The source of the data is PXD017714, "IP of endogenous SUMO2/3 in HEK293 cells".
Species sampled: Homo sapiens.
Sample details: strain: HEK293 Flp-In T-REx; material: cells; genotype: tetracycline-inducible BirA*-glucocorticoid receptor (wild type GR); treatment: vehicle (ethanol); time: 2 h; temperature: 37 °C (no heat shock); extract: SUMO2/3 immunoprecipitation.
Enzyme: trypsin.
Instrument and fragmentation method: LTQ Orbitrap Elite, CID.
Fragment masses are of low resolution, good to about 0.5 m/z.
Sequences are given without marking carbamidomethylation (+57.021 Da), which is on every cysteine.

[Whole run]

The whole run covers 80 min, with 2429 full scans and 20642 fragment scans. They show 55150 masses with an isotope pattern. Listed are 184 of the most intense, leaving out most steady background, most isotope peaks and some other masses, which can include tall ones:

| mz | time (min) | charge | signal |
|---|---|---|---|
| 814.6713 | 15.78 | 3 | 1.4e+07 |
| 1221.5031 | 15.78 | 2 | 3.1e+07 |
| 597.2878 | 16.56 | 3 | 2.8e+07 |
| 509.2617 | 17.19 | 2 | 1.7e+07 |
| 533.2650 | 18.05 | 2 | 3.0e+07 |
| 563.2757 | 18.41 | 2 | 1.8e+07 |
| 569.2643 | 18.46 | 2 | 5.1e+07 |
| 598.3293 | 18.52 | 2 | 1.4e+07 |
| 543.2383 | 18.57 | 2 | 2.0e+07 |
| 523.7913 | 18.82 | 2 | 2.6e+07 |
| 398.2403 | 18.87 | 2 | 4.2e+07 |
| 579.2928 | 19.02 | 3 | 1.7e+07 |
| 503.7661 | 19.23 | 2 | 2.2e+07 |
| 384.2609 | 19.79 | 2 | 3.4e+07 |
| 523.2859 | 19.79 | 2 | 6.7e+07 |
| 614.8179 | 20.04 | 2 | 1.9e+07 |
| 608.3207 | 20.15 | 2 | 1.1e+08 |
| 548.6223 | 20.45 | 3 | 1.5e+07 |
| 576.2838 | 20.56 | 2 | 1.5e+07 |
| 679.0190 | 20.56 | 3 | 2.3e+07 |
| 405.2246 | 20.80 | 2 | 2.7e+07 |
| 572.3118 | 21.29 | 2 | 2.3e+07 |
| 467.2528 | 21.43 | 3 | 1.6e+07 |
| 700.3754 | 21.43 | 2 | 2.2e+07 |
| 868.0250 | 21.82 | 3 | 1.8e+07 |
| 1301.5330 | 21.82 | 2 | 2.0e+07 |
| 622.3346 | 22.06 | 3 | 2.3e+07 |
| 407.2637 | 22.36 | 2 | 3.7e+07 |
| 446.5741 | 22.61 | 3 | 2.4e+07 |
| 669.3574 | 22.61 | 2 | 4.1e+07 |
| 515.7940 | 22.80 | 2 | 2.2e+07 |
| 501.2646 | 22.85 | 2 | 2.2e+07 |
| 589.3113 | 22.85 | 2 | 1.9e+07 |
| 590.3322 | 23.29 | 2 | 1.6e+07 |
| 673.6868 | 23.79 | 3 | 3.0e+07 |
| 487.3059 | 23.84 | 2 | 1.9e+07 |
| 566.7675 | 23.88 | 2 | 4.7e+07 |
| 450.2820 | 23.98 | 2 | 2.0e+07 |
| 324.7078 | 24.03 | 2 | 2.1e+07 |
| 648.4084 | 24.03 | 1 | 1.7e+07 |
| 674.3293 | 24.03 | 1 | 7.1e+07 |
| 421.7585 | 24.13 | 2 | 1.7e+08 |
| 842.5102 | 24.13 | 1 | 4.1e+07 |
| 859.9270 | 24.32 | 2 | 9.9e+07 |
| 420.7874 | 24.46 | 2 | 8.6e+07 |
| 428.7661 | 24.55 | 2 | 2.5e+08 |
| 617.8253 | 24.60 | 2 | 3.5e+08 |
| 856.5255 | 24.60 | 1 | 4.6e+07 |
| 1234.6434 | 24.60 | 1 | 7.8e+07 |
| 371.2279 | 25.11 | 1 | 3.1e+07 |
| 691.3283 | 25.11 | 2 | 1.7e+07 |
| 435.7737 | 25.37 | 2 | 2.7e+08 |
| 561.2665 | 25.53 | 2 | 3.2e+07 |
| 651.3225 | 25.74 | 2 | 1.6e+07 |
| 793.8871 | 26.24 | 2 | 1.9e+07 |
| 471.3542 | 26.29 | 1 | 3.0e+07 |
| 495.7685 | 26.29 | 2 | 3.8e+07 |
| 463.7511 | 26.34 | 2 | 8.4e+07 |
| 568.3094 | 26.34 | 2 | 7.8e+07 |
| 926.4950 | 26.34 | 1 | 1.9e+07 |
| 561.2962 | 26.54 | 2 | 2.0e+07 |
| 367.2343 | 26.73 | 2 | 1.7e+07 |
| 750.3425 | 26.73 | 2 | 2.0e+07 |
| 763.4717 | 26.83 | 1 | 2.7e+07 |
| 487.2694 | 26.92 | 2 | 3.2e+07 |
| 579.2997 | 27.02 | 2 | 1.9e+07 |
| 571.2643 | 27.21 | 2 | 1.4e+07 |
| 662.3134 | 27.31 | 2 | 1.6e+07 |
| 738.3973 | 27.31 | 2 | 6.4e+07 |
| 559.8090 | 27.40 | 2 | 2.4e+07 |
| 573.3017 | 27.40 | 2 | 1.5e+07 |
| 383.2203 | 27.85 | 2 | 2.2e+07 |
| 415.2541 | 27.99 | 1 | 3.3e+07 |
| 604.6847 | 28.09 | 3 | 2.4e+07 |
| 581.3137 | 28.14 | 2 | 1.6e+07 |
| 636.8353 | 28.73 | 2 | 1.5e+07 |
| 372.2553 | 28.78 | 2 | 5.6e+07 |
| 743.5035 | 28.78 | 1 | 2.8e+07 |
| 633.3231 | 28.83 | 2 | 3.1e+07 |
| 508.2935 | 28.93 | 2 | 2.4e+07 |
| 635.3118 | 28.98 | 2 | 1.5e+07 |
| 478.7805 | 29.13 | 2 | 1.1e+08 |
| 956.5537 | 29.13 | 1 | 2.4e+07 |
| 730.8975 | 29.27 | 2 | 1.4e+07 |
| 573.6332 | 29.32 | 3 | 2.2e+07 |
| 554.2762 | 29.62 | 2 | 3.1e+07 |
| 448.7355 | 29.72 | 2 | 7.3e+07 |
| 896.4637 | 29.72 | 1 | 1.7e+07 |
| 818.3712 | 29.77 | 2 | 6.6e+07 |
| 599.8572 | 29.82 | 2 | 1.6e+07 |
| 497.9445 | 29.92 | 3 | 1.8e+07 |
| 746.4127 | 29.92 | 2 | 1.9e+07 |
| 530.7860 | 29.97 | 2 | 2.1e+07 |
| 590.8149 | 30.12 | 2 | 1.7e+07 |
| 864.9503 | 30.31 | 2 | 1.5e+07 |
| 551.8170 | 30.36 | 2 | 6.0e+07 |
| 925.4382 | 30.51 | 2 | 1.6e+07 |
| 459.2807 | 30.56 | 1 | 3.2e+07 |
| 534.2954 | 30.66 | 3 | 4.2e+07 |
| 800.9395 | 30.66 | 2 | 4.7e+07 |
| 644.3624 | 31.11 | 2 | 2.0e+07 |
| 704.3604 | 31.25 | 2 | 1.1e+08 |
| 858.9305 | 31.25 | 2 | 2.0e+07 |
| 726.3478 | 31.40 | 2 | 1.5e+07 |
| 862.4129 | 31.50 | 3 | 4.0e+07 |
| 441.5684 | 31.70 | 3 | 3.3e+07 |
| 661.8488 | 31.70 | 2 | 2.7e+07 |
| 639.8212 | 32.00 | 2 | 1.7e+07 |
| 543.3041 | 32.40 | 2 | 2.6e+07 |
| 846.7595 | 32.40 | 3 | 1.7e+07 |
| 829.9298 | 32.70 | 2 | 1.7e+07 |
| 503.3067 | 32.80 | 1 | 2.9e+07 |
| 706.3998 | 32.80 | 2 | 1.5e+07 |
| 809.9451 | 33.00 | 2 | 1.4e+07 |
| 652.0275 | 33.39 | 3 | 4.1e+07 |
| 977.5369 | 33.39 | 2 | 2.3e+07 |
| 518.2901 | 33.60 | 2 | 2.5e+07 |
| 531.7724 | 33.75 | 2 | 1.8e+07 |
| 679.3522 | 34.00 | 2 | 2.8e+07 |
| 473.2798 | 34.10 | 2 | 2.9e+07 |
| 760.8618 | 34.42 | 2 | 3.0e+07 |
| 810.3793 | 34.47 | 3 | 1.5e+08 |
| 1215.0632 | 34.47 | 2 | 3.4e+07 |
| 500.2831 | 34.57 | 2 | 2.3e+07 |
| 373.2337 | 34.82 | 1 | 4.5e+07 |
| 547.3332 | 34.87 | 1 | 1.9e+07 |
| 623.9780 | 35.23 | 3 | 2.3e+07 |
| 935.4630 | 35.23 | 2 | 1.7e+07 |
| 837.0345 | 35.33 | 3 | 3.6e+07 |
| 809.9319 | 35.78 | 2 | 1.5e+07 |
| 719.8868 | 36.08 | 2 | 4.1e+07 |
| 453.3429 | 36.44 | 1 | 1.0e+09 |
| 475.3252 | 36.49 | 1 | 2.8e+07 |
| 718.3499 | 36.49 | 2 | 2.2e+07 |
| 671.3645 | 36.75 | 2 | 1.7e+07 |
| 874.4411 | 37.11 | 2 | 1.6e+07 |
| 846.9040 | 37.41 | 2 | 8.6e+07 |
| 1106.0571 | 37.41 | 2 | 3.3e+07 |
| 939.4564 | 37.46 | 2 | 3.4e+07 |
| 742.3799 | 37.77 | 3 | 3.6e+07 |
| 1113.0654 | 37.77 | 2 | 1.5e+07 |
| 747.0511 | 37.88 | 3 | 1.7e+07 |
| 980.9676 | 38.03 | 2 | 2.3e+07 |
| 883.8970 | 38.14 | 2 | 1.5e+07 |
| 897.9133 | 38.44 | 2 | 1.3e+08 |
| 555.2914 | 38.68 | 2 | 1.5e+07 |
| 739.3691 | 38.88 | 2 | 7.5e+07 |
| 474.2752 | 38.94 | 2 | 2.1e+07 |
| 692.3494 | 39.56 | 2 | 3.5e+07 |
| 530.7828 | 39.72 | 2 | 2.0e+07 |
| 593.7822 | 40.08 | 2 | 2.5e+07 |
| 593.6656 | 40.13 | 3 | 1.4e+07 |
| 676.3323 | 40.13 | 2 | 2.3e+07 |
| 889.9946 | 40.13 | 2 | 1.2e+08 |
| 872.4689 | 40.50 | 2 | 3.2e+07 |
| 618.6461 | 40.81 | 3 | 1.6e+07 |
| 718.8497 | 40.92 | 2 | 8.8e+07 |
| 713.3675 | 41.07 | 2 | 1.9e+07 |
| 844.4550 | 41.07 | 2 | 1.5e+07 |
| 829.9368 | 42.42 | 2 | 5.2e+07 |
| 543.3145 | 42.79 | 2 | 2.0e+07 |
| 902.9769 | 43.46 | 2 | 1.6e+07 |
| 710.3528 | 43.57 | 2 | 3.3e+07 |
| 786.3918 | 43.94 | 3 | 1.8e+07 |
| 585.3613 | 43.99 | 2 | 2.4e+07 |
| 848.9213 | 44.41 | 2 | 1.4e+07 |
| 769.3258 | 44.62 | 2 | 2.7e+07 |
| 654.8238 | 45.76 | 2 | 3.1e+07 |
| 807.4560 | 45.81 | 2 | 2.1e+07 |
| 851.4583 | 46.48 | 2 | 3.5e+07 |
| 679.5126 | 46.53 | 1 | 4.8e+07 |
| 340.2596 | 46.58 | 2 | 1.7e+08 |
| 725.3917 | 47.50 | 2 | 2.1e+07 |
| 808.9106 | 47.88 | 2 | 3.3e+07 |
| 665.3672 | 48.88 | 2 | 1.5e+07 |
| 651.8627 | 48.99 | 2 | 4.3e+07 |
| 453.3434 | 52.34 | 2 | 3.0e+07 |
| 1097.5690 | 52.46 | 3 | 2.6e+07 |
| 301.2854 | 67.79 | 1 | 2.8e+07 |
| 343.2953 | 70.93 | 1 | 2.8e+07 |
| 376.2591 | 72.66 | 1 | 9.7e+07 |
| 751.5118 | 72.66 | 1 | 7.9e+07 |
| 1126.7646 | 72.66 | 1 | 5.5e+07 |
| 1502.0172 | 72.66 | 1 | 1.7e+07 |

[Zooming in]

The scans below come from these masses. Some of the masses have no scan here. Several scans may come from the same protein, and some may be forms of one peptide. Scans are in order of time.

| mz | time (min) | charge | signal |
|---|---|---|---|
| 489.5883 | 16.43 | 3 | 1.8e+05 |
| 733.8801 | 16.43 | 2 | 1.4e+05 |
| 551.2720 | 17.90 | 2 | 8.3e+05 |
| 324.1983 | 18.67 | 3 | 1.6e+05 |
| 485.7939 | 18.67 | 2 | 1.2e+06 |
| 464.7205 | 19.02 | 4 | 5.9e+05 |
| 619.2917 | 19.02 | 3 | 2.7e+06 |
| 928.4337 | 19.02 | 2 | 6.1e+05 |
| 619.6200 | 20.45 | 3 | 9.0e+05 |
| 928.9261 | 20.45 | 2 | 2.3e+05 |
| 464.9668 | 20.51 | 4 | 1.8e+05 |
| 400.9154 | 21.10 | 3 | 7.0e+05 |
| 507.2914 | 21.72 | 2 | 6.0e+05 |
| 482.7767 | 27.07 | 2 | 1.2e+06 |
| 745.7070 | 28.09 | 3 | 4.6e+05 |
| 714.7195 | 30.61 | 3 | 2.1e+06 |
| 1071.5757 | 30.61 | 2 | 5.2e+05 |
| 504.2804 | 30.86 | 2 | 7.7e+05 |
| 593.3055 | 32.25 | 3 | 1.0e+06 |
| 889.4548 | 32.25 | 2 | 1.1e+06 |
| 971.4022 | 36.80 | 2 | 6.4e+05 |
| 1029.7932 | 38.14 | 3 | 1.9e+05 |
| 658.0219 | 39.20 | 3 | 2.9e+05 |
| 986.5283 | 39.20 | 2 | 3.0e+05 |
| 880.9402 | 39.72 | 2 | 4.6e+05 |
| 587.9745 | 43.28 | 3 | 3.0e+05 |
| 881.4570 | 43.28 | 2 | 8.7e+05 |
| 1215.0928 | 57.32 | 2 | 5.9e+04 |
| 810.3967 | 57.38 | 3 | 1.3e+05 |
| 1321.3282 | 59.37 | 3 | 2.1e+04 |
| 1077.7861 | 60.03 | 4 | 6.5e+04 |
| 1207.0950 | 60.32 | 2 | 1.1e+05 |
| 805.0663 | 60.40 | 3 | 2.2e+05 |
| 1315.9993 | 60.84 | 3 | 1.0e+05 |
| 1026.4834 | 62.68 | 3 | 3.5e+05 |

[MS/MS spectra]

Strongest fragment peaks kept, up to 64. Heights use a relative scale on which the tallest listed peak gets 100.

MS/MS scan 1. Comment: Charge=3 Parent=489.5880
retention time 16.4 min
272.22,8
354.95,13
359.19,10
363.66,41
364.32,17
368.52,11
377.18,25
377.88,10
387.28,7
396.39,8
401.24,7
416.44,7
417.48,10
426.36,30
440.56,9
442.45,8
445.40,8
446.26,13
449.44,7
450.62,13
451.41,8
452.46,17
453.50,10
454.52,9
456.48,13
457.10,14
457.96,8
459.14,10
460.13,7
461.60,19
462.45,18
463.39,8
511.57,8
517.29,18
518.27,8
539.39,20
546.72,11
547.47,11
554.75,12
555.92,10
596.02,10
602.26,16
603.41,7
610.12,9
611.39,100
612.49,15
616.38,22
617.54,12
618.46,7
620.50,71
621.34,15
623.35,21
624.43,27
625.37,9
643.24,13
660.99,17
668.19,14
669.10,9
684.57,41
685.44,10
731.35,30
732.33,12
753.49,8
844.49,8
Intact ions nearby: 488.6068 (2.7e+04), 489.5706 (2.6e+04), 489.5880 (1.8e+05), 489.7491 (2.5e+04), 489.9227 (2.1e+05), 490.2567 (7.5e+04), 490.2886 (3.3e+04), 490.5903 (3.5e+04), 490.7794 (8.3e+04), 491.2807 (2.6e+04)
Leading candidate: VKEEHLDVASPDK [confident, 99%]
Source protein: Lethal(3)malignant brain tumor-like protein 2 (L3MBTL2, Q969R5)
Peak identities: y_3+ (359.19) | b_7++ (426.36) | y_4+ (446.26) | b_9++ (511.57) | y_5+ (517.29) | y_5+ 13C (518.27) | b_10++ (554.75) | y_11-H2O++ (611.39) | y_6+ (616.38) | y_11++ (620.50) | b_5+ (623.35) | b_12++ (660.99) | y_12++ (684.57) | y_7+ (731.35) | y_7+ 13C (732.33) | y_8+ (844.49)

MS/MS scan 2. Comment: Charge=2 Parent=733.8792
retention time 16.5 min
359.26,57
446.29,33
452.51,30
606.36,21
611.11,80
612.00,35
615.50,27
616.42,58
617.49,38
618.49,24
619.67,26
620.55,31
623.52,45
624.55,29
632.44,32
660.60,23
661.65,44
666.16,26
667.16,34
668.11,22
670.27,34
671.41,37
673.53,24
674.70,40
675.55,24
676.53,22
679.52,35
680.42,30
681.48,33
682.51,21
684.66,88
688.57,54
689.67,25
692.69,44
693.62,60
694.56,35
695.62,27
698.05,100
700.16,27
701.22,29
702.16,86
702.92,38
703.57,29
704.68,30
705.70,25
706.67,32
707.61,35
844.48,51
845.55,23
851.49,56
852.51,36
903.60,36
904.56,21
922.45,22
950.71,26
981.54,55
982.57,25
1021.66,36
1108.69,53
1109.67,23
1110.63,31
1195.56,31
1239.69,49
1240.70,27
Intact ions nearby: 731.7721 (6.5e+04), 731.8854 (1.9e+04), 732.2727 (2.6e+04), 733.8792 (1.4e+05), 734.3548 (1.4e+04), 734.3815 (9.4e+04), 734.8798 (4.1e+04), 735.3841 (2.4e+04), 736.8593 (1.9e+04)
The same neutral mass as scan 1, in a different charge state and at about the same time. Shared peaks include that scan's b_5+, y_3+, y_4+, y_6+, y_8+, y_11++ and y_12++.
Leading candidate: VKEEHLDVASPDK [confident, 99%]
Source protein: Lethal(3)malignant brain tumor-like protein 2 (L3MBTL2, Q969R5)
Peak identities: y_3+ (359.26) | y_4+ (446.29) | b_5-NH3+ (606.36) | y_6+ (616.42) | y_11++ (620.55) | b_5+ (623.52) | y_12++ (684.66) | y_8+ (844.48) | y_8+ 13C (845.55) | b_7+ (851.49) | b_7+ 13C (852.51) | b_8+ (950.71) | y_9+ (981.54) | y_9+ 13C (982.57) | b_9+ (1021.66) | b_10+ (1108.69) | b_10+ 13C (1109.67) | y_10+ (1110.63) | y_11+ (1239.69) | y_11+ 13C (1240.70)

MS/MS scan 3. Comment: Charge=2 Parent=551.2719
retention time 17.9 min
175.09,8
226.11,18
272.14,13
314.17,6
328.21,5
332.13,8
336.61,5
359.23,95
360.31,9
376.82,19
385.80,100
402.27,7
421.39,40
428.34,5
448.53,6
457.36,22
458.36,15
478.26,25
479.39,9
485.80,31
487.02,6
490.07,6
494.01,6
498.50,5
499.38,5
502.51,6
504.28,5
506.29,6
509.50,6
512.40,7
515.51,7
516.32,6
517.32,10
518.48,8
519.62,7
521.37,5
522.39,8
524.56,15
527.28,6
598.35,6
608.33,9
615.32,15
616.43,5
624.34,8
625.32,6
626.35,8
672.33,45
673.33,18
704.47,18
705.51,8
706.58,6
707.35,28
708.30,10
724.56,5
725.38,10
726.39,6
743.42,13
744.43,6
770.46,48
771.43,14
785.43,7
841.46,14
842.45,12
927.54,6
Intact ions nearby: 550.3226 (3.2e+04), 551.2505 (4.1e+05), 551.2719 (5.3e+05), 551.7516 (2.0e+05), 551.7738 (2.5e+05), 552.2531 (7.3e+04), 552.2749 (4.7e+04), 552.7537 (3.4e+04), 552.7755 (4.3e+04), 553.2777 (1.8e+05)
Leading candidate: EMAPQSVSPR [confident, 99%]
Source protein: Prospero homeobox protein 1 (PROX1, Q92786)
Peak identities: y_1+ (175.09) | y_2+ (272.14) | b_3-H2O+ (314.17) | b_3+ (332.13) | y_3+ (359.23) | y_3+ 13C (360.31) | y_7++ (385.80) | y_8++ (421.39) | y_5-H2O+ (527.28) | b_6-H2O+ (626.35) | b_7-H2O+ (725.38) | b_7+ (743.42) | b_7+ 13C (744.43) | y_7+ (770.46) | y_7+ 13C (771.43) | y_8+ (841.46) | b_9+ (927.54)

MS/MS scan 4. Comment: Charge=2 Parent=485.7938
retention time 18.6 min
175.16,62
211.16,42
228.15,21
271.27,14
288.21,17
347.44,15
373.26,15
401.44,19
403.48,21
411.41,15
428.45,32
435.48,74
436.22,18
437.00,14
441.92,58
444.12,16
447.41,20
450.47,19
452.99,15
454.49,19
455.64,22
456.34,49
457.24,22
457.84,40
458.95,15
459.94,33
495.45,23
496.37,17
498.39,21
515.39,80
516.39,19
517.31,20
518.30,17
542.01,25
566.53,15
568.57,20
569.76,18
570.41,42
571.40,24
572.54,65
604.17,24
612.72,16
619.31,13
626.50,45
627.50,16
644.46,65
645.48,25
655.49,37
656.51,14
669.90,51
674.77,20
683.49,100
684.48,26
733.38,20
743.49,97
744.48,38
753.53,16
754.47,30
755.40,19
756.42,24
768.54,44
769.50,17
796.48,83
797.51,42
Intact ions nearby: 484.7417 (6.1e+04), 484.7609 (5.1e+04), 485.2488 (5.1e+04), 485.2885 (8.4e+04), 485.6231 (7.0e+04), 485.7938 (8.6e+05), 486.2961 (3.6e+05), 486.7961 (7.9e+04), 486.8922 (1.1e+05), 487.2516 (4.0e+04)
Leading candidate: ARVENIIR [confident, 99%]
Source protein: Prospero homeobox protein 1 (PROX1, Q92786)
Peak identities: y_1+ (175.16) | b_2-NH3+ (211.16) | b_2+ (228.15) | y_2-NH3+ (271.27) | y_2+ (288.21) | y_3+ (401.44) | y_7++ (450.47) | b_4+ (456.34) | y_4-NH3+ (498.39) | y_4+ (515.39) | y_4+ 13C (516.39) | b_5+ (570.41) | y_5+ (644.46) | y_5+ 13C (645.48) | b_6+ (683.49) | b_6+ 13C (684.48) | y_6+ (743.49) | y_6+ 13C (744.48) | b_7+ (796.48) | b_7+ 13C (797.51)

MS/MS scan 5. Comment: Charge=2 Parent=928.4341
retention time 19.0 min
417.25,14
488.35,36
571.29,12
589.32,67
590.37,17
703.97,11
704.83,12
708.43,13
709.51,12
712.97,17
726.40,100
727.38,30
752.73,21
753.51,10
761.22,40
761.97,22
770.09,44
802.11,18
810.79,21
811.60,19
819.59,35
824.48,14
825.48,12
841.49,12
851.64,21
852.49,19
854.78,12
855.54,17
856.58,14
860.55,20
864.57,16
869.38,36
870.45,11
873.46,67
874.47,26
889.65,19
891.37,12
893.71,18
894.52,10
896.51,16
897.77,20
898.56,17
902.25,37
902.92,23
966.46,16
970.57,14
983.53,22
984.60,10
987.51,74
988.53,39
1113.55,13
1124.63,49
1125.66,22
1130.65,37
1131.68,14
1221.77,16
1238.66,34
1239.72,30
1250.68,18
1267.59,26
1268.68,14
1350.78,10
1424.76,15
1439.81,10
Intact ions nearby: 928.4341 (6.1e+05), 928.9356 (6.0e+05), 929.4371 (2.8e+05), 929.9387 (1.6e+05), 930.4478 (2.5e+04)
Leading candidate: FAVNGENHNFHTANQR [confident, 99%]
Source protein: Prospero homeobox protein 1 (PROX1, Q92786)
Peak identities: y_3+ (417.25) | y_4+ (488.35) | y_5-H2O+ (571.29) | y_5+ (589.32) | y_6-H2O+ (708.43) | y_12++ (712.97) | y_6+ (726.40) | y_6+ 13C (727.38) | y_13++ (770.09) | y_14++ (819.59) | b_8+ (869.38) | b_8+ 13C (870.45) | y_7+ (873.46) | y_7+ 13C (874.47) | b_9-NH3+ (966.46) | b_9+ (983.53) | b_9+ 13C (984.60) | y_8+ (987.51) | y_8+ 13C (988.53) | b_10-NH3+ (1113.55) | y_9+ (1124.63) | y_9+ 13C (1125.66) | b_10+ (1130.65) | b_10+ 13C (1131.68) | y_10+ (1238.66) | y_10+ 13C (1239.72) | b_11+ (1267.59) | b_11+ 13C (1268.68) | y_12+ (1424.76) | b_13+ (1439.81)

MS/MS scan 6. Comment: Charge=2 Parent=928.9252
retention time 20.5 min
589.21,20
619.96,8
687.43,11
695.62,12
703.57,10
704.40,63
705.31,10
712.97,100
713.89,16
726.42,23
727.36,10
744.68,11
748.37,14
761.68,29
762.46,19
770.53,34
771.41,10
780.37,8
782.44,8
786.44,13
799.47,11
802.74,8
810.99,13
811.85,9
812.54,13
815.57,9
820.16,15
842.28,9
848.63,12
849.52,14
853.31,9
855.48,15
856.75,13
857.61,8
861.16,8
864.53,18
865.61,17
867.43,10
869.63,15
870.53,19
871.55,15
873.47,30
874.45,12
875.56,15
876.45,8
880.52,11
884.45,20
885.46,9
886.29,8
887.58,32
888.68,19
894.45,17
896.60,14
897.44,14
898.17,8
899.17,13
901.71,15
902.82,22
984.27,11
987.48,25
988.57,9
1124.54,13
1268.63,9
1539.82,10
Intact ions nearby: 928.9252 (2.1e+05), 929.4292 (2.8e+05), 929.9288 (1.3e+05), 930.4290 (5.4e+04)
Against scan 5, this peptide measures about 0.98 Da heavier. The peaks in common include scan 5's y_5+, y_6+, y_7+, y_8+, y_9+, y_12++ and y_13++.
Leading candidate: FAVN(deam)GENHNFHTANQR [fairly confident, 95%]
Source protein: Prospero homeobox protein 1 (PROX1, Q92786)
Peak identities: y_5+ (589.21) | y_10++ (619.96) | y_12++ (712.97) | y_6+ (726.42) | y_6+ 13C (727.36) | y_13++ (770.53) | y_7-H2O+ or y_15++ (855.48) | b_8+ (870.53) | y_7+ (873.47) | y_7+ 13C (874.45) | y_8+ (987.48) | y_8+ 13C (988.57) | y_9+ (1124.54) | b_11+ (1268.63) | y_13+ (1539.82)

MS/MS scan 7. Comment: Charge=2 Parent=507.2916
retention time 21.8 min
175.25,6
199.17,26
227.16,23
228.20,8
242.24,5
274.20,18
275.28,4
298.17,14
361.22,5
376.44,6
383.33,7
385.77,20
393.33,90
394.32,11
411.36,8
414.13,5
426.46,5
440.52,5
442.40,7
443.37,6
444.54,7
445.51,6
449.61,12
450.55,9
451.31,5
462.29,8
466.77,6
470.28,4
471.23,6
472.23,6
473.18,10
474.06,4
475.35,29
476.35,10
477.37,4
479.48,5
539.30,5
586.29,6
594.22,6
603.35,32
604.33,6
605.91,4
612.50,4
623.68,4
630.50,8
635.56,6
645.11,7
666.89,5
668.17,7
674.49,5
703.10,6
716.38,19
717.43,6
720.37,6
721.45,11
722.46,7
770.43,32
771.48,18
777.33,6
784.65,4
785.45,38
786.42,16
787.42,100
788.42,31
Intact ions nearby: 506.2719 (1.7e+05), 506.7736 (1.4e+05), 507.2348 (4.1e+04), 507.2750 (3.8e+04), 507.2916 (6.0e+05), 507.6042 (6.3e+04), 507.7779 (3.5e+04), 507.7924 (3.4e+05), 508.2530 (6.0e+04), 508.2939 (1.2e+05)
Leading candidate: IIALQNGER [confident, 99%]
Source protein: Class E basic helix-loop-helix protein 41 (BHLHE41, Q9C0J9)
Peak identities: y_1+ (175.25) | a_2+ (199.17) | b_2+ (227.16) | b_3+ (298.17) | y_3+ (361.22) | a_4+ (383.33) | b_4-H2O+ (393.33) | b_4+ (411.36) | y_4+ (475.35) | y_4+ 13C (476.35) | b_5+ (539.30) | y_5-NH3+ (586.29) | y_5+ (603.35) | y_5+ 13C (604.33) | y_6+ (716.38) | y_6+ 13C (717.43) | y_7-NH3+ (770.43) | y_7-NH3+ 13C (771.48) | y_7+ (787.42) | y_7+ 13C (788.42)

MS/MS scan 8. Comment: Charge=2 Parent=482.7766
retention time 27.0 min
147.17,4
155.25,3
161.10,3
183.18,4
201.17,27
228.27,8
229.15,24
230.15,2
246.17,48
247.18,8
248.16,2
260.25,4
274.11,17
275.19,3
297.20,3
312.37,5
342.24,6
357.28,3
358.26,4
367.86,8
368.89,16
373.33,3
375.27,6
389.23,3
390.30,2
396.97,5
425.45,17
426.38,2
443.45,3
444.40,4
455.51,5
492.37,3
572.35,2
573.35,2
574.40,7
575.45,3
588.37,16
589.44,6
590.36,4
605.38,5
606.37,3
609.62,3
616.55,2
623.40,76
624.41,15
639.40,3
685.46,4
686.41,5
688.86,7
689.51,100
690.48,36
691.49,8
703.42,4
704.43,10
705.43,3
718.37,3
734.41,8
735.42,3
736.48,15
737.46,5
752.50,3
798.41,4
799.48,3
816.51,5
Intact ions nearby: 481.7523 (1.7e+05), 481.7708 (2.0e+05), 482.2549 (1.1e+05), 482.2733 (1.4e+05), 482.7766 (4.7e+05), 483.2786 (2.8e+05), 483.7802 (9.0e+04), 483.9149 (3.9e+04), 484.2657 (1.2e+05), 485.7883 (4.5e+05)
Leading candidate: DLLPEHLK [confident, 98%]
Source protein: Class E basic helix-loop-helix protein 41 (BHLHE41, Q9C0J9) (or a close relative)
Peak identities: y_1+ (147.17) | a_2+ (201.17) | b_2+ (229.15) | y_2+ (260.25) | b_3+ (342.24) | y_6++ (368.89) | y_7++ (425.45) | y_5-H2O+ (605.38) | y_5+ (623.40) | y_5+ 13C (624.41) | y_6-H2O+ (718.37) | y_6+ (736.48) | y_6+ 13C (737.46)

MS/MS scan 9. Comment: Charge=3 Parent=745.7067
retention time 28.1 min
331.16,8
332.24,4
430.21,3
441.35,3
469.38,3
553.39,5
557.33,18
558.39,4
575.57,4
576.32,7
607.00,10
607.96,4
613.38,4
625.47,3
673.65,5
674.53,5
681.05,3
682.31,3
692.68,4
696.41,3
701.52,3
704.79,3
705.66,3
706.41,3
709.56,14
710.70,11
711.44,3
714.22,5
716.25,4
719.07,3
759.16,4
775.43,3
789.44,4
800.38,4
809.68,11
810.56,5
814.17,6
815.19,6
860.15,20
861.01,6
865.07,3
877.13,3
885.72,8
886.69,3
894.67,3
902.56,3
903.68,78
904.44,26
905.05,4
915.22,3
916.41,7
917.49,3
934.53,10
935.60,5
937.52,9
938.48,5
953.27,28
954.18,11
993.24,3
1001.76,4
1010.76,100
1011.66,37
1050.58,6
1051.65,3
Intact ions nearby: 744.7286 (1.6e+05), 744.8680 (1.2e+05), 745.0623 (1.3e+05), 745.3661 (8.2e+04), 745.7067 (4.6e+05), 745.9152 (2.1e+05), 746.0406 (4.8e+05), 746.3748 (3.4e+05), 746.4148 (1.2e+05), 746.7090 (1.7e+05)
Leading candidate: SQDVSTTVAWYQQKPGQSPK [confident, 99%]
Peak identities: y_3+ or b_3+ (331.16) | b_4+ (430.21) | y_6+ (613.38) | y_12++ (709.56) | y_14++ (809.68) | y_15++ (860.15) | y_16++ (903.68) | y_17++ or b_17++ (953.27) | y_18++ (1010.76)

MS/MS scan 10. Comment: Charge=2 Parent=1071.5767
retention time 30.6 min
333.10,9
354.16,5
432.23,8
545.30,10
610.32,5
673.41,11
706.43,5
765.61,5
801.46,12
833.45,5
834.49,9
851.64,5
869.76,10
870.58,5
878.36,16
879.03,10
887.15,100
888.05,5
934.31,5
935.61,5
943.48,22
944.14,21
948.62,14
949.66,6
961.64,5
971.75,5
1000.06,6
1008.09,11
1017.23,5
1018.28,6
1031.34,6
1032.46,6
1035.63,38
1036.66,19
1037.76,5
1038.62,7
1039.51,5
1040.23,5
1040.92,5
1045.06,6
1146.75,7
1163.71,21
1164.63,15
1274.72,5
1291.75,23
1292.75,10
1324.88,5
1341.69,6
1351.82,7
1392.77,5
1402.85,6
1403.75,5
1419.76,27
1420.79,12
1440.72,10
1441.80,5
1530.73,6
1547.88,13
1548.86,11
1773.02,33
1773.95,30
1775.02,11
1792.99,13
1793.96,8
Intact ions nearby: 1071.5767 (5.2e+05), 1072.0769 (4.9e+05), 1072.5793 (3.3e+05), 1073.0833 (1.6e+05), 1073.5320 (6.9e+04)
Leading candidate: QKLPQQQQQSFQQLVSAR [confident, 99%]
Source protein: Prospero homeobox protein 1 (PROX1, Q92786)
Peak identities: y_3+ (333.10) | y_4+ (432.23) | y_5+ (545.30) | y_6+ (673.41) | b_6-NH3+ (706.43) | y_13-H2O++ (765.61) | y_7+ (801.46) | b_7-H2O+ (833.45) | b_7-NH3+ (834.49) | b_7+ (851.64) | y_15++ (887.15) | y_16++ (943.48) | y_8+ (948.62) | y_8+ 13C (949.66) | b_8-H2O+ (961.64) | y_9+ (1035.63) | y_9+ 13C (1036.66) | y_10-NH3+ (1146.75) | y_10+ (1163.71) | y_10+ 13C (1164.63) | y_11-NH3+ (1274.72) | y_11+ (1291.75) | y_11+ 13C (1292.75) | b_11-NH3+ (1324.88) | b_11+ (1341.69) | y_12-NH3+ (1402.85) | y_12-NH3+ 13C (1403.75) | y_12+ (1419.76) | y_12+ 13C (1420.79) | y_13+ (1547.88) | y_13+ 13C (1548.86) | y_15+ (1773.02) | y_15+ 13C (1773.95) | b_15-NH3+ (1792.99) | b_15-NH3+ 13C (1793.96)

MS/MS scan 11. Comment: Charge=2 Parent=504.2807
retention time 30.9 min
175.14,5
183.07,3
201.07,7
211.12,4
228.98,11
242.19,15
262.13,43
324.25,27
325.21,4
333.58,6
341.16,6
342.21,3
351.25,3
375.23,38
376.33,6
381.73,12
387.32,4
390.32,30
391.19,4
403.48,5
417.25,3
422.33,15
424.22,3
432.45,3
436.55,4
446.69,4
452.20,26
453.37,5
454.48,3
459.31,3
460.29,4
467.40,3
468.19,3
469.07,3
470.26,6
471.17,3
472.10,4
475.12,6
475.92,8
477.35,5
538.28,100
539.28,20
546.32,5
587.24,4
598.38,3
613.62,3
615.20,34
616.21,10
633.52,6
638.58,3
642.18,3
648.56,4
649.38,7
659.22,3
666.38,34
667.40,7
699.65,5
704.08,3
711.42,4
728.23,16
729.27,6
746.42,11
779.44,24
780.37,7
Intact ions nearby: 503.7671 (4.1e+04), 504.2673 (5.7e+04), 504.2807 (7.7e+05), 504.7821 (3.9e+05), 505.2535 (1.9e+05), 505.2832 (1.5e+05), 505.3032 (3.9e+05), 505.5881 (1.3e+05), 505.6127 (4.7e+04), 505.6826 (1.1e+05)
Leading candidate: EVLQYLSR [confident, 99%]
Source protein: Class E basic helix-loop-helix protein 41 (BHLHE41, Q9C0J9)
Peak identities: y_1+ (175.14) | a_2+ (201.07) | b_2-H2O+ (211.12) | b_2+ (228.98) | y_2+ (262.13) | b_3-H2O+ (324.25) | b_3+ (342.21) | y_3+ (375.23) | y_3+ 13C (376.33) | y_6++ (390.32) | b_4-H2O+ (452.20) | b_4-H2O+ 13C (453.37) | b_4+ (470.26) | y_4+ (538.28) | y_4+ 13C (539.28) | y_5+ (666.38) | y_5+ 13C (667.40) | b_6+ (746.42) | y_6+ (779.44) | y_6+ 13C (780.37)

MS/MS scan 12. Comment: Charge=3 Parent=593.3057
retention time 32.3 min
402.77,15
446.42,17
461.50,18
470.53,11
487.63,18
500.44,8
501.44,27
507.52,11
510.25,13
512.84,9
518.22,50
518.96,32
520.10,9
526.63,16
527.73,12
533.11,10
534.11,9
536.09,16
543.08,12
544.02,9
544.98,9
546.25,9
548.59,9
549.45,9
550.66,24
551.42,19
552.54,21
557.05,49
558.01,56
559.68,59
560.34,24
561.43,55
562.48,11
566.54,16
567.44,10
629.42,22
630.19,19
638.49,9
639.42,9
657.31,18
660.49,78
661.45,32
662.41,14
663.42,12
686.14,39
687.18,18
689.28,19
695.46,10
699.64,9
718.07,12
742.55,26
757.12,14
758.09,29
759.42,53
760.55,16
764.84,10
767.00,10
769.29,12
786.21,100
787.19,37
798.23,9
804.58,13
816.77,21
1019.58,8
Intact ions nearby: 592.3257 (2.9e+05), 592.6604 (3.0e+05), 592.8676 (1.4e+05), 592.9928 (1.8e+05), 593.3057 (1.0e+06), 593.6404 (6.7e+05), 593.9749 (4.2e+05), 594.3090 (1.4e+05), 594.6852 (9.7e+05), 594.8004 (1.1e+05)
Leading candidate: QELNTAM(ox)SQVVDTVVK [fairly confident, 90%]
Source protein: Prospero homeobox protein 1 (PROX1, Q92786)
Peak identities: y_4+ or b_8++ (446.42) | b_9++ (510.25) | b_10++ (559.68) | y_5+ (561.43) | y_5+ 13C (562.48) | b_6+ (657.31) | y_6+ (660.49) | y_6+ 13C (661.45) | y_7+ (759.42) | y_7+ 13C (760.55) | b_14++ (767.00) | b_9+ (1019.58)

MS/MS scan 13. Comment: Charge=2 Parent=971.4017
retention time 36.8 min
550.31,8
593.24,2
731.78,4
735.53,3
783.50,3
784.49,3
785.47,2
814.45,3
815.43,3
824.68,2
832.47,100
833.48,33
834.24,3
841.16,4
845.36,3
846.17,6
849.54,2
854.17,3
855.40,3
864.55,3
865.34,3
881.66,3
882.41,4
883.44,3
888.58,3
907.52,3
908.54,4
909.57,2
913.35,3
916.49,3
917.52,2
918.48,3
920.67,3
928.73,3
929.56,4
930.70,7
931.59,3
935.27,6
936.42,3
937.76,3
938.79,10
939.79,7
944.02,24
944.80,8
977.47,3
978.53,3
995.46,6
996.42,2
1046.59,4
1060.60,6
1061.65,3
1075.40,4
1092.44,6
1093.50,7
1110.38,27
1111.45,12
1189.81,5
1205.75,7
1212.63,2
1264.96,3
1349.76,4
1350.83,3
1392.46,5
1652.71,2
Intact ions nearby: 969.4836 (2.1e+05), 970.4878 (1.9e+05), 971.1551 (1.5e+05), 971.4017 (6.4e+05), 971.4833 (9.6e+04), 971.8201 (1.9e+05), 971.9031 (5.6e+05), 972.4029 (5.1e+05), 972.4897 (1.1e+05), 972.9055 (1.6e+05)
Leading candidate: SDNEM(ox)CELDPGQFIDR [confident, 99%]
Source protein: Prospero homeobox protein 1 (PROX1, Q92786)
Peak identities: y_4+ (550.31) | b_5+ (593.24) | y_6+ (735.53) | y_7-H2O+ (814.45) | y_7-NH3+ (815.43) | y_7+ (832.47) | y_7+ 13C (833.48) | b_7-NH3+ (865.34) | b_7+ (882.41) | b_7+ 13C (883.44) | y_8-H2O+ (929.56) | b_8-H2O+ (977.47) | b_8+ (995.46) | b_8+ 13C (996.42) | y_9+ (1060.60) | y_9+ 13C (1061.65) | b_9-H2O+ (1092.44) | b_9-NH3+ (1093.50) | b_9+ (1110.38) | b_9+ 13C (1111.45) | y_11+ (1349.76) | y_11+ 13C (1350.83) | b_12+ (1392.46) | b_14+ (1652.71)

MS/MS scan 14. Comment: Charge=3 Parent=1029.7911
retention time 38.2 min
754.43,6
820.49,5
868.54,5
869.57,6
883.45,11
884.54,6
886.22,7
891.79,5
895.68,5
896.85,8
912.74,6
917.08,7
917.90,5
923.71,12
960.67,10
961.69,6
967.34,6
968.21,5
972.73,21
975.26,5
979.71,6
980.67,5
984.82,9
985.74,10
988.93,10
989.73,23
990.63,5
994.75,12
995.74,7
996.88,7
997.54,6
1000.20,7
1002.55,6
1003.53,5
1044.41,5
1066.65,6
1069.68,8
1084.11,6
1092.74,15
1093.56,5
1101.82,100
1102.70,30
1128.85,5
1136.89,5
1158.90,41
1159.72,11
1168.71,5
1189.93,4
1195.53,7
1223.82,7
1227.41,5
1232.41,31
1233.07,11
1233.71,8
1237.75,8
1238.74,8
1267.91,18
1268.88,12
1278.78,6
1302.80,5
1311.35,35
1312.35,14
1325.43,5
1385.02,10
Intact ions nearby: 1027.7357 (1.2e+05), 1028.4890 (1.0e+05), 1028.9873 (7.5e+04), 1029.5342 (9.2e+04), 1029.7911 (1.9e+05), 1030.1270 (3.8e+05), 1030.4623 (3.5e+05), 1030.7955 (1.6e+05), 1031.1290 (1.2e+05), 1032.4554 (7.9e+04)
Leading candidate: ATFFSAM(ox)NPQGSEQDVEYSVVQHADGEK [fairly confident, 90%]
Source protein: Prospero homeobox protein 1 (PROX1, Q92786)
Peak identities: b_7-H2O+ (754.43) | y_8+ (883.45) | y_8+ 13C (884.54) | y_16++ (917.08) | y_25+++ (923.71) | y_17++ (960.67) | y_26+++ (972.73) | y_18++ (988.93) | y_10+ (1069.68) | y_20-H2O++ (1092.74) | y_20++ (1101.82) | y_21++ (1158.90) | b_11+ (1168.71) | y_22++ (1232.41) | y_23++ (1267.91) | y_24++ (1311.35) | y_25++ (1385.02)

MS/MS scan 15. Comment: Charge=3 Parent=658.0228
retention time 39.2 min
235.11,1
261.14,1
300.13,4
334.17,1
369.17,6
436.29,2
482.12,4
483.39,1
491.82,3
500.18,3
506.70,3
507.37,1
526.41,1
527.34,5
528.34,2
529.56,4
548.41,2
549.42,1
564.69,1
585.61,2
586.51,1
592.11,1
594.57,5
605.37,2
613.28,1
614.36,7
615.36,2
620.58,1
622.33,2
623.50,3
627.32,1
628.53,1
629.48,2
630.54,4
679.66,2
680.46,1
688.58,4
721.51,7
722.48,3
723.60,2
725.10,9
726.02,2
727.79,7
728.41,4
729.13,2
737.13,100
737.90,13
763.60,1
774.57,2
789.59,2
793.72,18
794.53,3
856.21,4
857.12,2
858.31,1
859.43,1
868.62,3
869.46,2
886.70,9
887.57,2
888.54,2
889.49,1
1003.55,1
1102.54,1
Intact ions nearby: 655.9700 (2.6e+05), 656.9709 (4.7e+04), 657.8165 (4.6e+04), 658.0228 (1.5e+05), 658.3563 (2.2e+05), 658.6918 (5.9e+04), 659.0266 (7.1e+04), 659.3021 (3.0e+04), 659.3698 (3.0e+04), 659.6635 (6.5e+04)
Leading candidate: EAGELPTSPLHLLSPGTPR [confident, 99%]
Source protein: Lethal(3)malignant brain tumor-like protein 2 (L3MBTL2, Q969R5)
Peak identities: b_4-H2O+ (369.17) | y_14+++ (491.82) | b_5+ (500.18) | y_5+ (527.34) | y_5+ 13C (528.34) | y_15+++ (529.56) | y_11++ (594.57) | y_6+ (614.36) | y_6+ 13C (615.36) | b_12++ (623.50) | y_13++ (688.58) | y_14++ (737.13) | y_15++ (793.72) | y_17++ (886.70)

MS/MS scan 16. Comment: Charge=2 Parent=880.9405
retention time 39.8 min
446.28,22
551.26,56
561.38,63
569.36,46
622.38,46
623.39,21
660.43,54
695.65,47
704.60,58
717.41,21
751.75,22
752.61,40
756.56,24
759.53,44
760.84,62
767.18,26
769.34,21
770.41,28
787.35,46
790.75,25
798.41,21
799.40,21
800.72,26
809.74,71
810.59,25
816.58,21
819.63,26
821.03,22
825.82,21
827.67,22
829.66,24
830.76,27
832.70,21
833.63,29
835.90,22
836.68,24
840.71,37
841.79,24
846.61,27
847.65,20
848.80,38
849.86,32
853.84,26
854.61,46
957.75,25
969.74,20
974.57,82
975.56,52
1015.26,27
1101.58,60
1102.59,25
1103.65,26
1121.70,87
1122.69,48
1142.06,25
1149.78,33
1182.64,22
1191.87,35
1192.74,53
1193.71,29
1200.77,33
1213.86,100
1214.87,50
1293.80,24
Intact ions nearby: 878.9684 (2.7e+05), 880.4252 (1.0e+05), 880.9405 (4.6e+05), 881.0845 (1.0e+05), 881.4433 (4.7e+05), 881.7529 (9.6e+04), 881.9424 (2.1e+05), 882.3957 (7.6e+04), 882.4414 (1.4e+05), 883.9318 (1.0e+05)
Against scan 12, this peptide measures about 17.03 Da lighter. Recurring here: scan 12's y_5+, y_6+ and y_7+.
Leading candidate: (pyro)-QELNTAM(ox)SQVVDTVVK [confident, 99%]
Source protein: Prospero homeobox protein 1 (PROX1, Q92786)
Peak identities: y_4+ (446.28) | b_5-H2O+ (551.26) | y_5+ (561.38) | b_5+ (569.36) | b_6-H2O+ (622.38) | y_6+ (660.43) | y_13++ (704.60) | y_7+ (759.53) | b_7-H2O+ (769.34) | b_7-NH3+ (770.41) | b_7+ (787.35) | y_9+ (974.57) | y_9+ 13C (975.56) | b_10+ (1101.58) | b_10+ 13C (1102.59) | y_10-H2O+ (1103.65) | y_10+ (1121.70) | y_10+ 13C (1122.69) | b_11-H2O+ (1182.64) | y_11+ (1192.74) | y_11+ 13C (1193.71) | b_11+ (1200.77) | y_12+ (1293.80)

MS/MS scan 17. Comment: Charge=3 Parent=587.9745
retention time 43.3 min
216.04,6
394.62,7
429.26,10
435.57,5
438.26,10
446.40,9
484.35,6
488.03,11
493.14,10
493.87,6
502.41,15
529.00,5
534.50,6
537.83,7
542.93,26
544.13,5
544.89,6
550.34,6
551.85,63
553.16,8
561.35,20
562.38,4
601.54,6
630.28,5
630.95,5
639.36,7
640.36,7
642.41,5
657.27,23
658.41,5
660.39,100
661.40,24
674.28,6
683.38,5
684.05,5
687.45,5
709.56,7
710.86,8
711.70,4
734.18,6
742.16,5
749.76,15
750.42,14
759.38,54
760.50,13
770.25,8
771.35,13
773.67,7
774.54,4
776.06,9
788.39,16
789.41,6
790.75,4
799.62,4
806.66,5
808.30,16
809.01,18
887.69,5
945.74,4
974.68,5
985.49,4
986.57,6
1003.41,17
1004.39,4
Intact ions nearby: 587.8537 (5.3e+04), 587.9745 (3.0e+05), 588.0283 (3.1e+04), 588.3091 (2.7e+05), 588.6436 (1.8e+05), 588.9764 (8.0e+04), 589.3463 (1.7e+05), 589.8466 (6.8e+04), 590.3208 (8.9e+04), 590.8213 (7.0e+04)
Against scan 12, the neutral mass is about 15.99 Da lighter. The peaks in common include scan 12's b_6+, y_5+, y_6+ and y_7+. Moved by the same mass, divided by the ion's charge: that scan's b_9+ to 1003.41, b_9++ to 502.41, b_10++ to 551.85.
Leading candidate: QELNTAMSQVVDTVVK [confident, 99%]
Source protein: Prospero homeobox protein 1 (PROX1, Q92786)
Peak identities: y_4-NH3+ or b_8-H2O++ (429.26) | b_8++ (438.26) | y_4+ (446.40) | y_9++ (488.03) | b_9-H2O++ (493.14) | b_9++ (502.41) | b_10-H2O++ (542.93) | b_10++ (551.85) | y_10++ (553.16) | y_5+ (561.35) | y_5+ 13C (562.38) | y_6-H2O+ (642.41) | b_6+ (657.27) | b_6+ 13C (658.41) | y_6+ (660.39) | y_6+ 13C (661.40) | y_7+ (759.38) | y_7+ 13C (760.50) | b_7-NH3+ (771.35) | b_7+ (788.39) | b_7+ 13C (789.41) | b_15++ or y_15-H2O++ (808.30) | y_9+ (974.68) | b_9-H2O+ (985.49) | b_9+ (1003.41) | b_9+ 13C (1004.39)

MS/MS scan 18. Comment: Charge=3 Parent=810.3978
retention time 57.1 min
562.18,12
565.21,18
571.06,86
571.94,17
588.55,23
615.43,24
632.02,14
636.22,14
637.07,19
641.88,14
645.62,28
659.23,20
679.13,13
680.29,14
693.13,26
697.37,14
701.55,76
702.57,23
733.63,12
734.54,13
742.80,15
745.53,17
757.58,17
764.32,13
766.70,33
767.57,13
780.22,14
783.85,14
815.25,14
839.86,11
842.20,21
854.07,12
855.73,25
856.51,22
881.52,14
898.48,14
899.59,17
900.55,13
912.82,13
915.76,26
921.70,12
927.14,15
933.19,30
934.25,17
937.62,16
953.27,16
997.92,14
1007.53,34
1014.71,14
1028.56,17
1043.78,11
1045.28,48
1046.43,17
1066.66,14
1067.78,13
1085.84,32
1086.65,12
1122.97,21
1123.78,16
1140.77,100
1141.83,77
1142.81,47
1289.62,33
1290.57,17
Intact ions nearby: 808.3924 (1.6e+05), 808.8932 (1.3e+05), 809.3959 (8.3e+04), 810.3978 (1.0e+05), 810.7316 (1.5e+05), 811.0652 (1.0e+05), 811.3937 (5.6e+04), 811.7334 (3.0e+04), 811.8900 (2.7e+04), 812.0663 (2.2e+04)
Leading candidate: ANSYEDAM(ox)M(ox)PFPGATIISQLLK [confident, 99%]
Source protein: Prospero homeobox protein 1 (PROX1, Q92786)
Peak identities: b_5+ (565.21) | y_11++ (571.06) | y_5+ (588.55) | b_11++ (645.62) | b_6+ (680.29) | y_13++ (693.13) | y_6+ (701.55) | y_6+ 13C (702.57) | y_14++ (766.70) | b_8+ (898.48) | y_8+ (915.76) | b_17++ (921.70) | y_17++ (933.19) | y_18++ (997.92) | y_10+ (1043.78) | b_9+ (1045.28) | b_9+ 13C (1046.43) | b_20++ (1085.84) | y_20++ (1122.97) | y_11+ (1140.77) | y_11+ 13C (1141.83) | b_11+ (1289.62) | b_11+ 13C (1290.57)

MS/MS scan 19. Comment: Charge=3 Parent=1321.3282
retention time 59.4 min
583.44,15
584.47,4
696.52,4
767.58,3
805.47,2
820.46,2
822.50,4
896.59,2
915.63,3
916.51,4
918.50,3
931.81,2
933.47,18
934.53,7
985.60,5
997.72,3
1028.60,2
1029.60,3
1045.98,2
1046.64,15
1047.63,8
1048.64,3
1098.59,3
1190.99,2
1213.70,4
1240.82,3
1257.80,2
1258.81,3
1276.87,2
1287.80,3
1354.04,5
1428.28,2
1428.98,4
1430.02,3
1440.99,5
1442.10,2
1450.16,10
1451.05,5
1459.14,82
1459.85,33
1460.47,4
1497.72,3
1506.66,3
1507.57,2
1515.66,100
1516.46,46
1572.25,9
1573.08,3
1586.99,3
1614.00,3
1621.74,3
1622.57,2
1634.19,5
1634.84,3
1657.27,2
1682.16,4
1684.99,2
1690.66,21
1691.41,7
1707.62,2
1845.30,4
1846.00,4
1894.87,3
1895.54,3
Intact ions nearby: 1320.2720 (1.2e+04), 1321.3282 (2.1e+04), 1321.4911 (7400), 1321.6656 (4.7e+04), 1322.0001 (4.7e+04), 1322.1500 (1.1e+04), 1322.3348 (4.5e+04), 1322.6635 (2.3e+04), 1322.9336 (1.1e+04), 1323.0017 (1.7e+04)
Leading candidate: LQCFGDVIIPNPLDTFGNVQM(ox)ASSTDQTEALPLVVR [fairly confident, 90%]
Source protein: Prospero homeobox protein 1 (PROX1, Q92786)
Peak identities: y_5+ (583.44) | y_5+ 13C (584.47) | y_6+ (696.52) | y_7+ (767.58) | b_7+ (820.46) | y_8+ (896.59) | b_8+ (933.47) | b_8+ 13C (934.53) | y_9+ (997.72) | b_9-H2O+ (1028.60) | b_9+ (1046.64) | b_9+ 13C (1047.63) | y_11+ (1240.82) | b_11+ (1257.80) | y_27-NH3++ or y_27-H2O++ (1450.16) | y_27++ (1459.14) | y_28++ or y_14+ (1515.66) | y_29++ (1572.25) | y_15+ (1586.99) | b_31++ (1690.66) | y_32++ (1707.62)

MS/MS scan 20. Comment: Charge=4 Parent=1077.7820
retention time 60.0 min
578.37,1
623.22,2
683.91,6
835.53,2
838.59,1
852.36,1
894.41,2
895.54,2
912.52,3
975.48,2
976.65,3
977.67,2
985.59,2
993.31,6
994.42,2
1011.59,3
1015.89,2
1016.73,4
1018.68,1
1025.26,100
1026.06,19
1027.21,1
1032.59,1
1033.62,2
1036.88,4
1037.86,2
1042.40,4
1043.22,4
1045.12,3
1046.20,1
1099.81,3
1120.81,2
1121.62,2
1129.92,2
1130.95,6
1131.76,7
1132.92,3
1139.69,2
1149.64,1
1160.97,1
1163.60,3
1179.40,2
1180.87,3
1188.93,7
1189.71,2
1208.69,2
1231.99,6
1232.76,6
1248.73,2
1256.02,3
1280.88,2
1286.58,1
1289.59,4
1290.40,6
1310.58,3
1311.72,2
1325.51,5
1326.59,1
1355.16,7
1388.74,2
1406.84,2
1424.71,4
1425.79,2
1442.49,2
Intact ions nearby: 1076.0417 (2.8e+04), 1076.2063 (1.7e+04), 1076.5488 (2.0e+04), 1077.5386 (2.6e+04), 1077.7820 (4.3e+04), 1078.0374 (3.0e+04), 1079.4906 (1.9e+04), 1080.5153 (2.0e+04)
Leading candidate: GSTPEAAAQVVQWVSFADSDIVPPASTWVFPTLGIM(ox)HHNK with an M+1 precursor [doubtful, 35%] or GSTPEAAAQVVQ(deam)WVSFADSDIVPPASTWVFPTLGIM(ox)HHNK [doubtful, 25%] or GSTPEAAAQVVQWVSFADSDIVPPASTWVFPTLGIM(ox)HHN(deam)K [doubtful, 10%]
Source protein: Elongation factor 1-gamma (EEF1G, P26641), if the peptide is right
Peak identities (first sequence): b_10-H2O+ (894.41) | b_10+ (912.52) | y_17++ (976.65) | b_11+ (1011.59) | y_18++ (1025.26) | y_10+ (1163.60) | y_23++ (1289.59) | y_11+ (1310.58) | y_11+ 13C (1311.72) | b_14+ (1424.71) | b_14+ 13C (1425.79) | y_26++ (1442.49)

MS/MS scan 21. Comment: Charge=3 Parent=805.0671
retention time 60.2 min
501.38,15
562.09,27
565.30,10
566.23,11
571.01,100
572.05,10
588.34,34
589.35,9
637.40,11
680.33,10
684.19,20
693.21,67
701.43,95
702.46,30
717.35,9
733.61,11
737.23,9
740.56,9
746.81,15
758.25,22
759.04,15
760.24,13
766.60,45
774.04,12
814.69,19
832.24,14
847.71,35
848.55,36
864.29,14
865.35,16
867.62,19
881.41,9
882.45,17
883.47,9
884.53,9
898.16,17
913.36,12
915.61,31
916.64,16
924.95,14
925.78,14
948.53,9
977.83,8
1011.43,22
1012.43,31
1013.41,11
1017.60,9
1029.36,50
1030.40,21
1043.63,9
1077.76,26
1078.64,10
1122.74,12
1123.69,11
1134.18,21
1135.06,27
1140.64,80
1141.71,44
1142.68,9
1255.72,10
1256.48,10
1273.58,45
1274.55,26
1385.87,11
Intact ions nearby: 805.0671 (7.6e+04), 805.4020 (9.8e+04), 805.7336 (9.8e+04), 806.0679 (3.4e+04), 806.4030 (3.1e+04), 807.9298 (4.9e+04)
Compared with scan 18, the neutral mass is about 15.99 Da lighter. Shared peaks include scan 18's y_5+, y_6+, y_8+, y_10+, y_11+, y_11++, y_13++ and y_14++. Moved by the same mass, divided by the ion's charge: that scan's b_8+ to 882.45, b_9+ to 1029.36, b_11+ to 1273.58, b_11++ to 637.40, b_17++ to 913.36.
Leading candidate: ANSYEDAMM(ox)PFPGATIISQLLK [fairly confident, 85%] or ANSYEDAM(ox)MPFPGATIISQLLK [doubtful, 15%]
The site of the modification is ambiguous.
Source protein: Prospero homeobox protein 1 (PROX1, Q92786)
Peak identities (first sequence): y_4+ (501.38) | b_5+ (565.30) | y_11++ (571.01) | y_5+ (588.34) | y_5+ 13C (589.35) | b_11++ (637.40) | b_6+ (680.33) | y_13++ (693.21) | y_6+ (701.43) | y_6+ 13C (702.46) | y_14++ (766.60) | y_7+ (814.69) | y_15++ (832.24) | b_8-H2O+ (864.29) | b_8-NH3+ (865.35) | y_16++ (867.62) | b_8+ (882.45) | b_8+ 13C (883.47) | b_17++ (913.36) | y_8+ (915.61) | y_8+ 13C (916.64) | y_17++ (924.95) | b_9+ (1029.36) | b_9+ 13C (1030.40) | y_10+ (1043.63) | b_20++ (1077.76) | b_21++ (1134.18) | y_11+ (1140.64) | y_11+ 13C (1141.71) | b_11+ (1273.58) | b_11+ 13C (1274.55)

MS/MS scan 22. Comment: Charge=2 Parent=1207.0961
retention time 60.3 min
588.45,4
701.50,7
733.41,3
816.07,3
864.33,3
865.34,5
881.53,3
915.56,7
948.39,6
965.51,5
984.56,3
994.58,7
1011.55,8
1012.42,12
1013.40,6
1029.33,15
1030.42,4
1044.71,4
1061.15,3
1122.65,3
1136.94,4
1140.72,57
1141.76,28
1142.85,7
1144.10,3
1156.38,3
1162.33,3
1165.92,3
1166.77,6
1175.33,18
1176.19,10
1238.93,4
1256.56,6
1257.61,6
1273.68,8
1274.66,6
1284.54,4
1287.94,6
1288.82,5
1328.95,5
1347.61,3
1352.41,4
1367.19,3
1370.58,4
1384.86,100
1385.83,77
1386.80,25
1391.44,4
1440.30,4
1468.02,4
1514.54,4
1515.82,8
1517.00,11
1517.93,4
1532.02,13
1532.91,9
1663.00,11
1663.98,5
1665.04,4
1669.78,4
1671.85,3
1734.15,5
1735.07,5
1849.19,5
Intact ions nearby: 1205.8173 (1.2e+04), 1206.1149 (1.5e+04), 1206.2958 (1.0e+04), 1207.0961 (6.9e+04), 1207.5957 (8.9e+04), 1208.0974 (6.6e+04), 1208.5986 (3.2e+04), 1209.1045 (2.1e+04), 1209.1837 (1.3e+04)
The same neutral mass as scan 21, at another charge and at about the same time. Shared peaks include scan 21's b_9+, b_11+, y_5+, y_6+, y_8+ and y_11+.
Leading candidate: ANSYEDAMM(ox)PFPGATIISQLLK [fairly confident, 95%]
Source protein: Prospero homeobox protein 1 (PROX1, Q92786)
Peak identities: y_5+ (588.45) | y_6+ (701.50) | b_7-H2O+ (733.41) | b_8-H2O+ (864.33) | b_8-NH3+ (865.34) | y_8+ (915.56) | b_9-H2O+ (1011.55) | b_9-NH3+ (1012.42) | b_9-NH3+ 13C (1013.40) | b_9+ (1029.33) | b_9+ 13C (1030.42) | y_11-H2O+ (1122.65) | y_11+ (1140.72) | y_11+ 13C (1141.76) | b_11-NH3+ (1256.56) | b_11+ (1273.68) | b_11+ 13C (1274.66) | y_12+ (1287.94) | y_12+ 13C (1288.82) | b_12+ (1370.58) | y_13+ (1384.86) | y_13+ 13C (1385.83) | y_14+ (1532.02) | y_14+ 13C (1532.91) | y_15+ (1663.00) | y_15+ 13C (1663.98) | y_16+ (1734.15) | y_16+ 13C (1735.07) | y_17+ (1849.19)

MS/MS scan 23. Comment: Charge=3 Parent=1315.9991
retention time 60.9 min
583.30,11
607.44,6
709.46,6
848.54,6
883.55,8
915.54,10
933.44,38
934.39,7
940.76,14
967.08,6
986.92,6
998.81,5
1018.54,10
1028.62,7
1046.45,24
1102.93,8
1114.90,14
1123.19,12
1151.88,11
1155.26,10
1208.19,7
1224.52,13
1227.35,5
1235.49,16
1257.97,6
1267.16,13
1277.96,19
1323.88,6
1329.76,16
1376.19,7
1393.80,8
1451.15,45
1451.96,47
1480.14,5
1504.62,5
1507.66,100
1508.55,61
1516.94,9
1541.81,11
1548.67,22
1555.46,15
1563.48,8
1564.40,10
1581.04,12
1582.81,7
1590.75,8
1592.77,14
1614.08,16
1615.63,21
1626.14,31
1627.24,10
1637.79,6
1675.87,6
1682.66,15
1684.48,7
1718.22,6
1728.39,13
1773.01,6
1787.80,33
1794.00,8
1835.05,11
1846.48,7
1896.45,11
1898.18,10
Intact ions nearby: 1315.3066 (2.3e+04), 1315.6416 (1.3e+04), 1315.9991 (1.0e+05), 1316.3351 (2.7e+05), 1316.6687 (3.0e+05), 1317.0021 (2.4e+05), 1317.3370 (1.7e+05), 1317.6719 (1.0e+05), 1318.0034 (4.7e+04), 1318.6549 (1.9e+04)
Compared with scan 19, this peptide measures about 15.99 Da lighter. The peaks in common include that scan's b_8+, b_9+ and y_5+. Moved by the same mass, divided by the ion's charge: scan 19's b_31++ to 1682.66, y_27++ to 1451.15.
Leading candidate: LQCFGDVIIPNPLDTFGNVQMASSTDQTEALPLVVR [tentative, 60%]
Source protein: Prospero homeobox protein 1 (PROX1, Q92786), if the peptide is right
Peak identities: y_5+ (583.30) | b_8-H2O+ (915.54) | b_8+ (933.44) | b_8+ 13C (934.39) | a_9+ (1018.54) | b_9-H2O+ (1028.62) | b_9+ (1046.45) | b_20++ (1114.90) | y_21-H2O++ (1123.19) | y_12-H2O+ (1323.88) | y_27++ (1451.15) | y_28++ (1507.66) | b_28-H2O++ (1516.94) | b_14+ (1582.81) | b_30++ (1626.14) | b_31++ (1682.66) | y_33++ (1773.01) | b_33++ (1787.80)

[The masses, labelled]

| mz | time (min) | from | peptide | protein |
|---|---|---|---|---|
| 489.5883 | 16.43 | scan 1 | VKEEHLDVASPDK | L3MBTL2 |
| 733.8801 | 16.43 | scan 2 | VKEEHLDVASPDK | L3MBTL2 |
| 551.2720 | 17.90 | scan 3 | EMAPQSVSPR | PROX1 |
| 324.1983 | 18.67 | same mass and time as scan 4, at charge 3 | ARVENIIR | PROX1 |
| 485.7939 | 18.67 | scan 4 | ARVENIIR | PROX1 |
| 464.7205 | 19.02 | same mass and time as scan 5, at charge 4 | FAVNGENHNFHTANQR | PROX1 |
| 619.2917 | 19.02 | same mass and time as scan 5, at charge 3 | FAVNGENHNFHTANQR | PROX1 |
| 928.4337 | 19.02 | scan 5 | FAVNGENHNFHTANQR | PROX1 |
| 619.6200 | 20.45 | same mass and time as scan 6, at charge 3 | FAVN(deam)GENHNFHTANQR | PROX1 |
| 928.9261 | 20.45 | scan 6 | FAVN(deam)GENHNFHTANQR | PROX1 |
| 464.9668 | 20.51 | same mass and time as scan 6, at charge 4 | FAVN(deam)GENHNFHTANQR | PROX1 |
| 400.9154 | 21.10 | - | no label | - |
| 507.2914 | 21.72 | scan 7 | IIALQNGER | BHLHE41 |
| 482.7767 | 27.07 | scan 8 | DLLPEHLK | BHLHE41 (or a close relative) |
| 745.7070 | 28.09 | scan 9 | SQDVSTTVAWYQQKPGQSPK | - |
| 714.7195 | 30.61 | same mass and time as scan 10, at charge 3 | QKLPQQQQQSFQQLVSAR | PROX1 |
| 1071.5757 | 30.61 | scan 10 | QKLPQQQQQSFQQLVSAR | PROX1 |
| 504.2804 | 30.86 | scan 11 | EVLQYLSR | BHLHE41 |
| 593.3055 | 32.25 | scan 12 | QELNTAM(ox)SQVVDTVVK | PROX1 |
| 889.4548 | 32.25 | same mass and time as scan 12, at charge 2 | QELNTAM(ox)SQVVDTVVK | PROX1 |
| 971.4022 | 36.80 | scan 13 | SDNEM(ox)CELDPGQFIDR | PROX1 |
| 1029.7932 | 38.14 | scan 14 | ATFFSAM(ox)NPQGSEQDVEYSVVQHADGEK | PROX1 |
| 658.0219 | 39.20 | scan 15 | EAGELPTSPLHLLSPGTPR | L3MBTL2 |
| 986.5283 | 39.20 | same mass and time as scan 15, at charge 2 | EAGELPTSPLHLLSPGTPR | L3MBTL2 |
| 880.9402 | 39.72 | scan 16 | (pyro)-QELNTAM(ox)SQVVDTVVK | PROX1 |
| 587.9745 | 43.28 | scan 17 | QELNTAMSQVVDTVVK | PROX1 |
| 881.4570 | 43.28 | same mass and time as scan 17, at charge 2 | QELNTAMSQVVDTVVK | PROX1 |
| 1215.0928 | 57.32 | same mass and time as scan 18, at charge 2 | ANSYEDAM(ox)M(ox)PFPGATIISQLLK | PROX1 |
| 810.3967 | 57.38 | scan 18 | ANSYEDAM(ox)M(ox)PFPGATIISQLLK | PROX1 |
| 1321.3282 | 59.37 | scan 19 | LQCFGDVIIPNPLDTFGNVQM(ox)ASSTDQTEALPLVVR | PROX1 |
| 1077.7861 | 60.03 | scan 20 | GSTPEAAAQVVQWVSFADSDIVPPASTWVFPTLGIM(ox)HHNK with an M+1 precursor (only a guess) | EEF1G, if the peptide is right |
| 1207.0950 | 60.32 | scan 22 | ANSYEDAMM(ox)PFPGATIISQLLK | PROX1 |
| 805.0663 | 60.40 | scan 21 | ANSYEDAMM(ox)PFPGATIISQLLK (site uncertain) | PROX1 |
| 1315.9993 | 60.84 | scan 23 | LQCFGDVIIPNPLDTFGNVQMASSTDQTEALPLVVR (uncertain) | PROX1, if the peptide is right |
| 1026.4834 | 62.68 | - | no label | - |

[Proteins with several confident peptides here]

- Scans 1, 2 and 15: 2 peptides of Lethal(3)malignant brain tumor-like protein 2 (L3MBTL2, Q969R5). These scans cover residues 60-78 and 674-686 of its 705 residues.
- Scans 3, 4, 5, 6, 10, 12, 13, 14, 16, 17, 18, 19, 21 and 22: 9 peptides of Prospero homeobox protein 1 (PROX1, Q92786). These scans cover residues 39-66, 77-98, 167-174, 192-201, 211-228, 295-310, 354-369 and 393-444 of its 737 residues. Scan 23 may belong here too.
- Scans 7, 8 and 11: 3 peptides of Class E basic helix-loop-helix protein 41 (BHLHE41, Q9C0J9). These scans cover residues 69-76, 110-118 and 141-148 of its 482 residues. 1 of the peptides could also come from a close relative.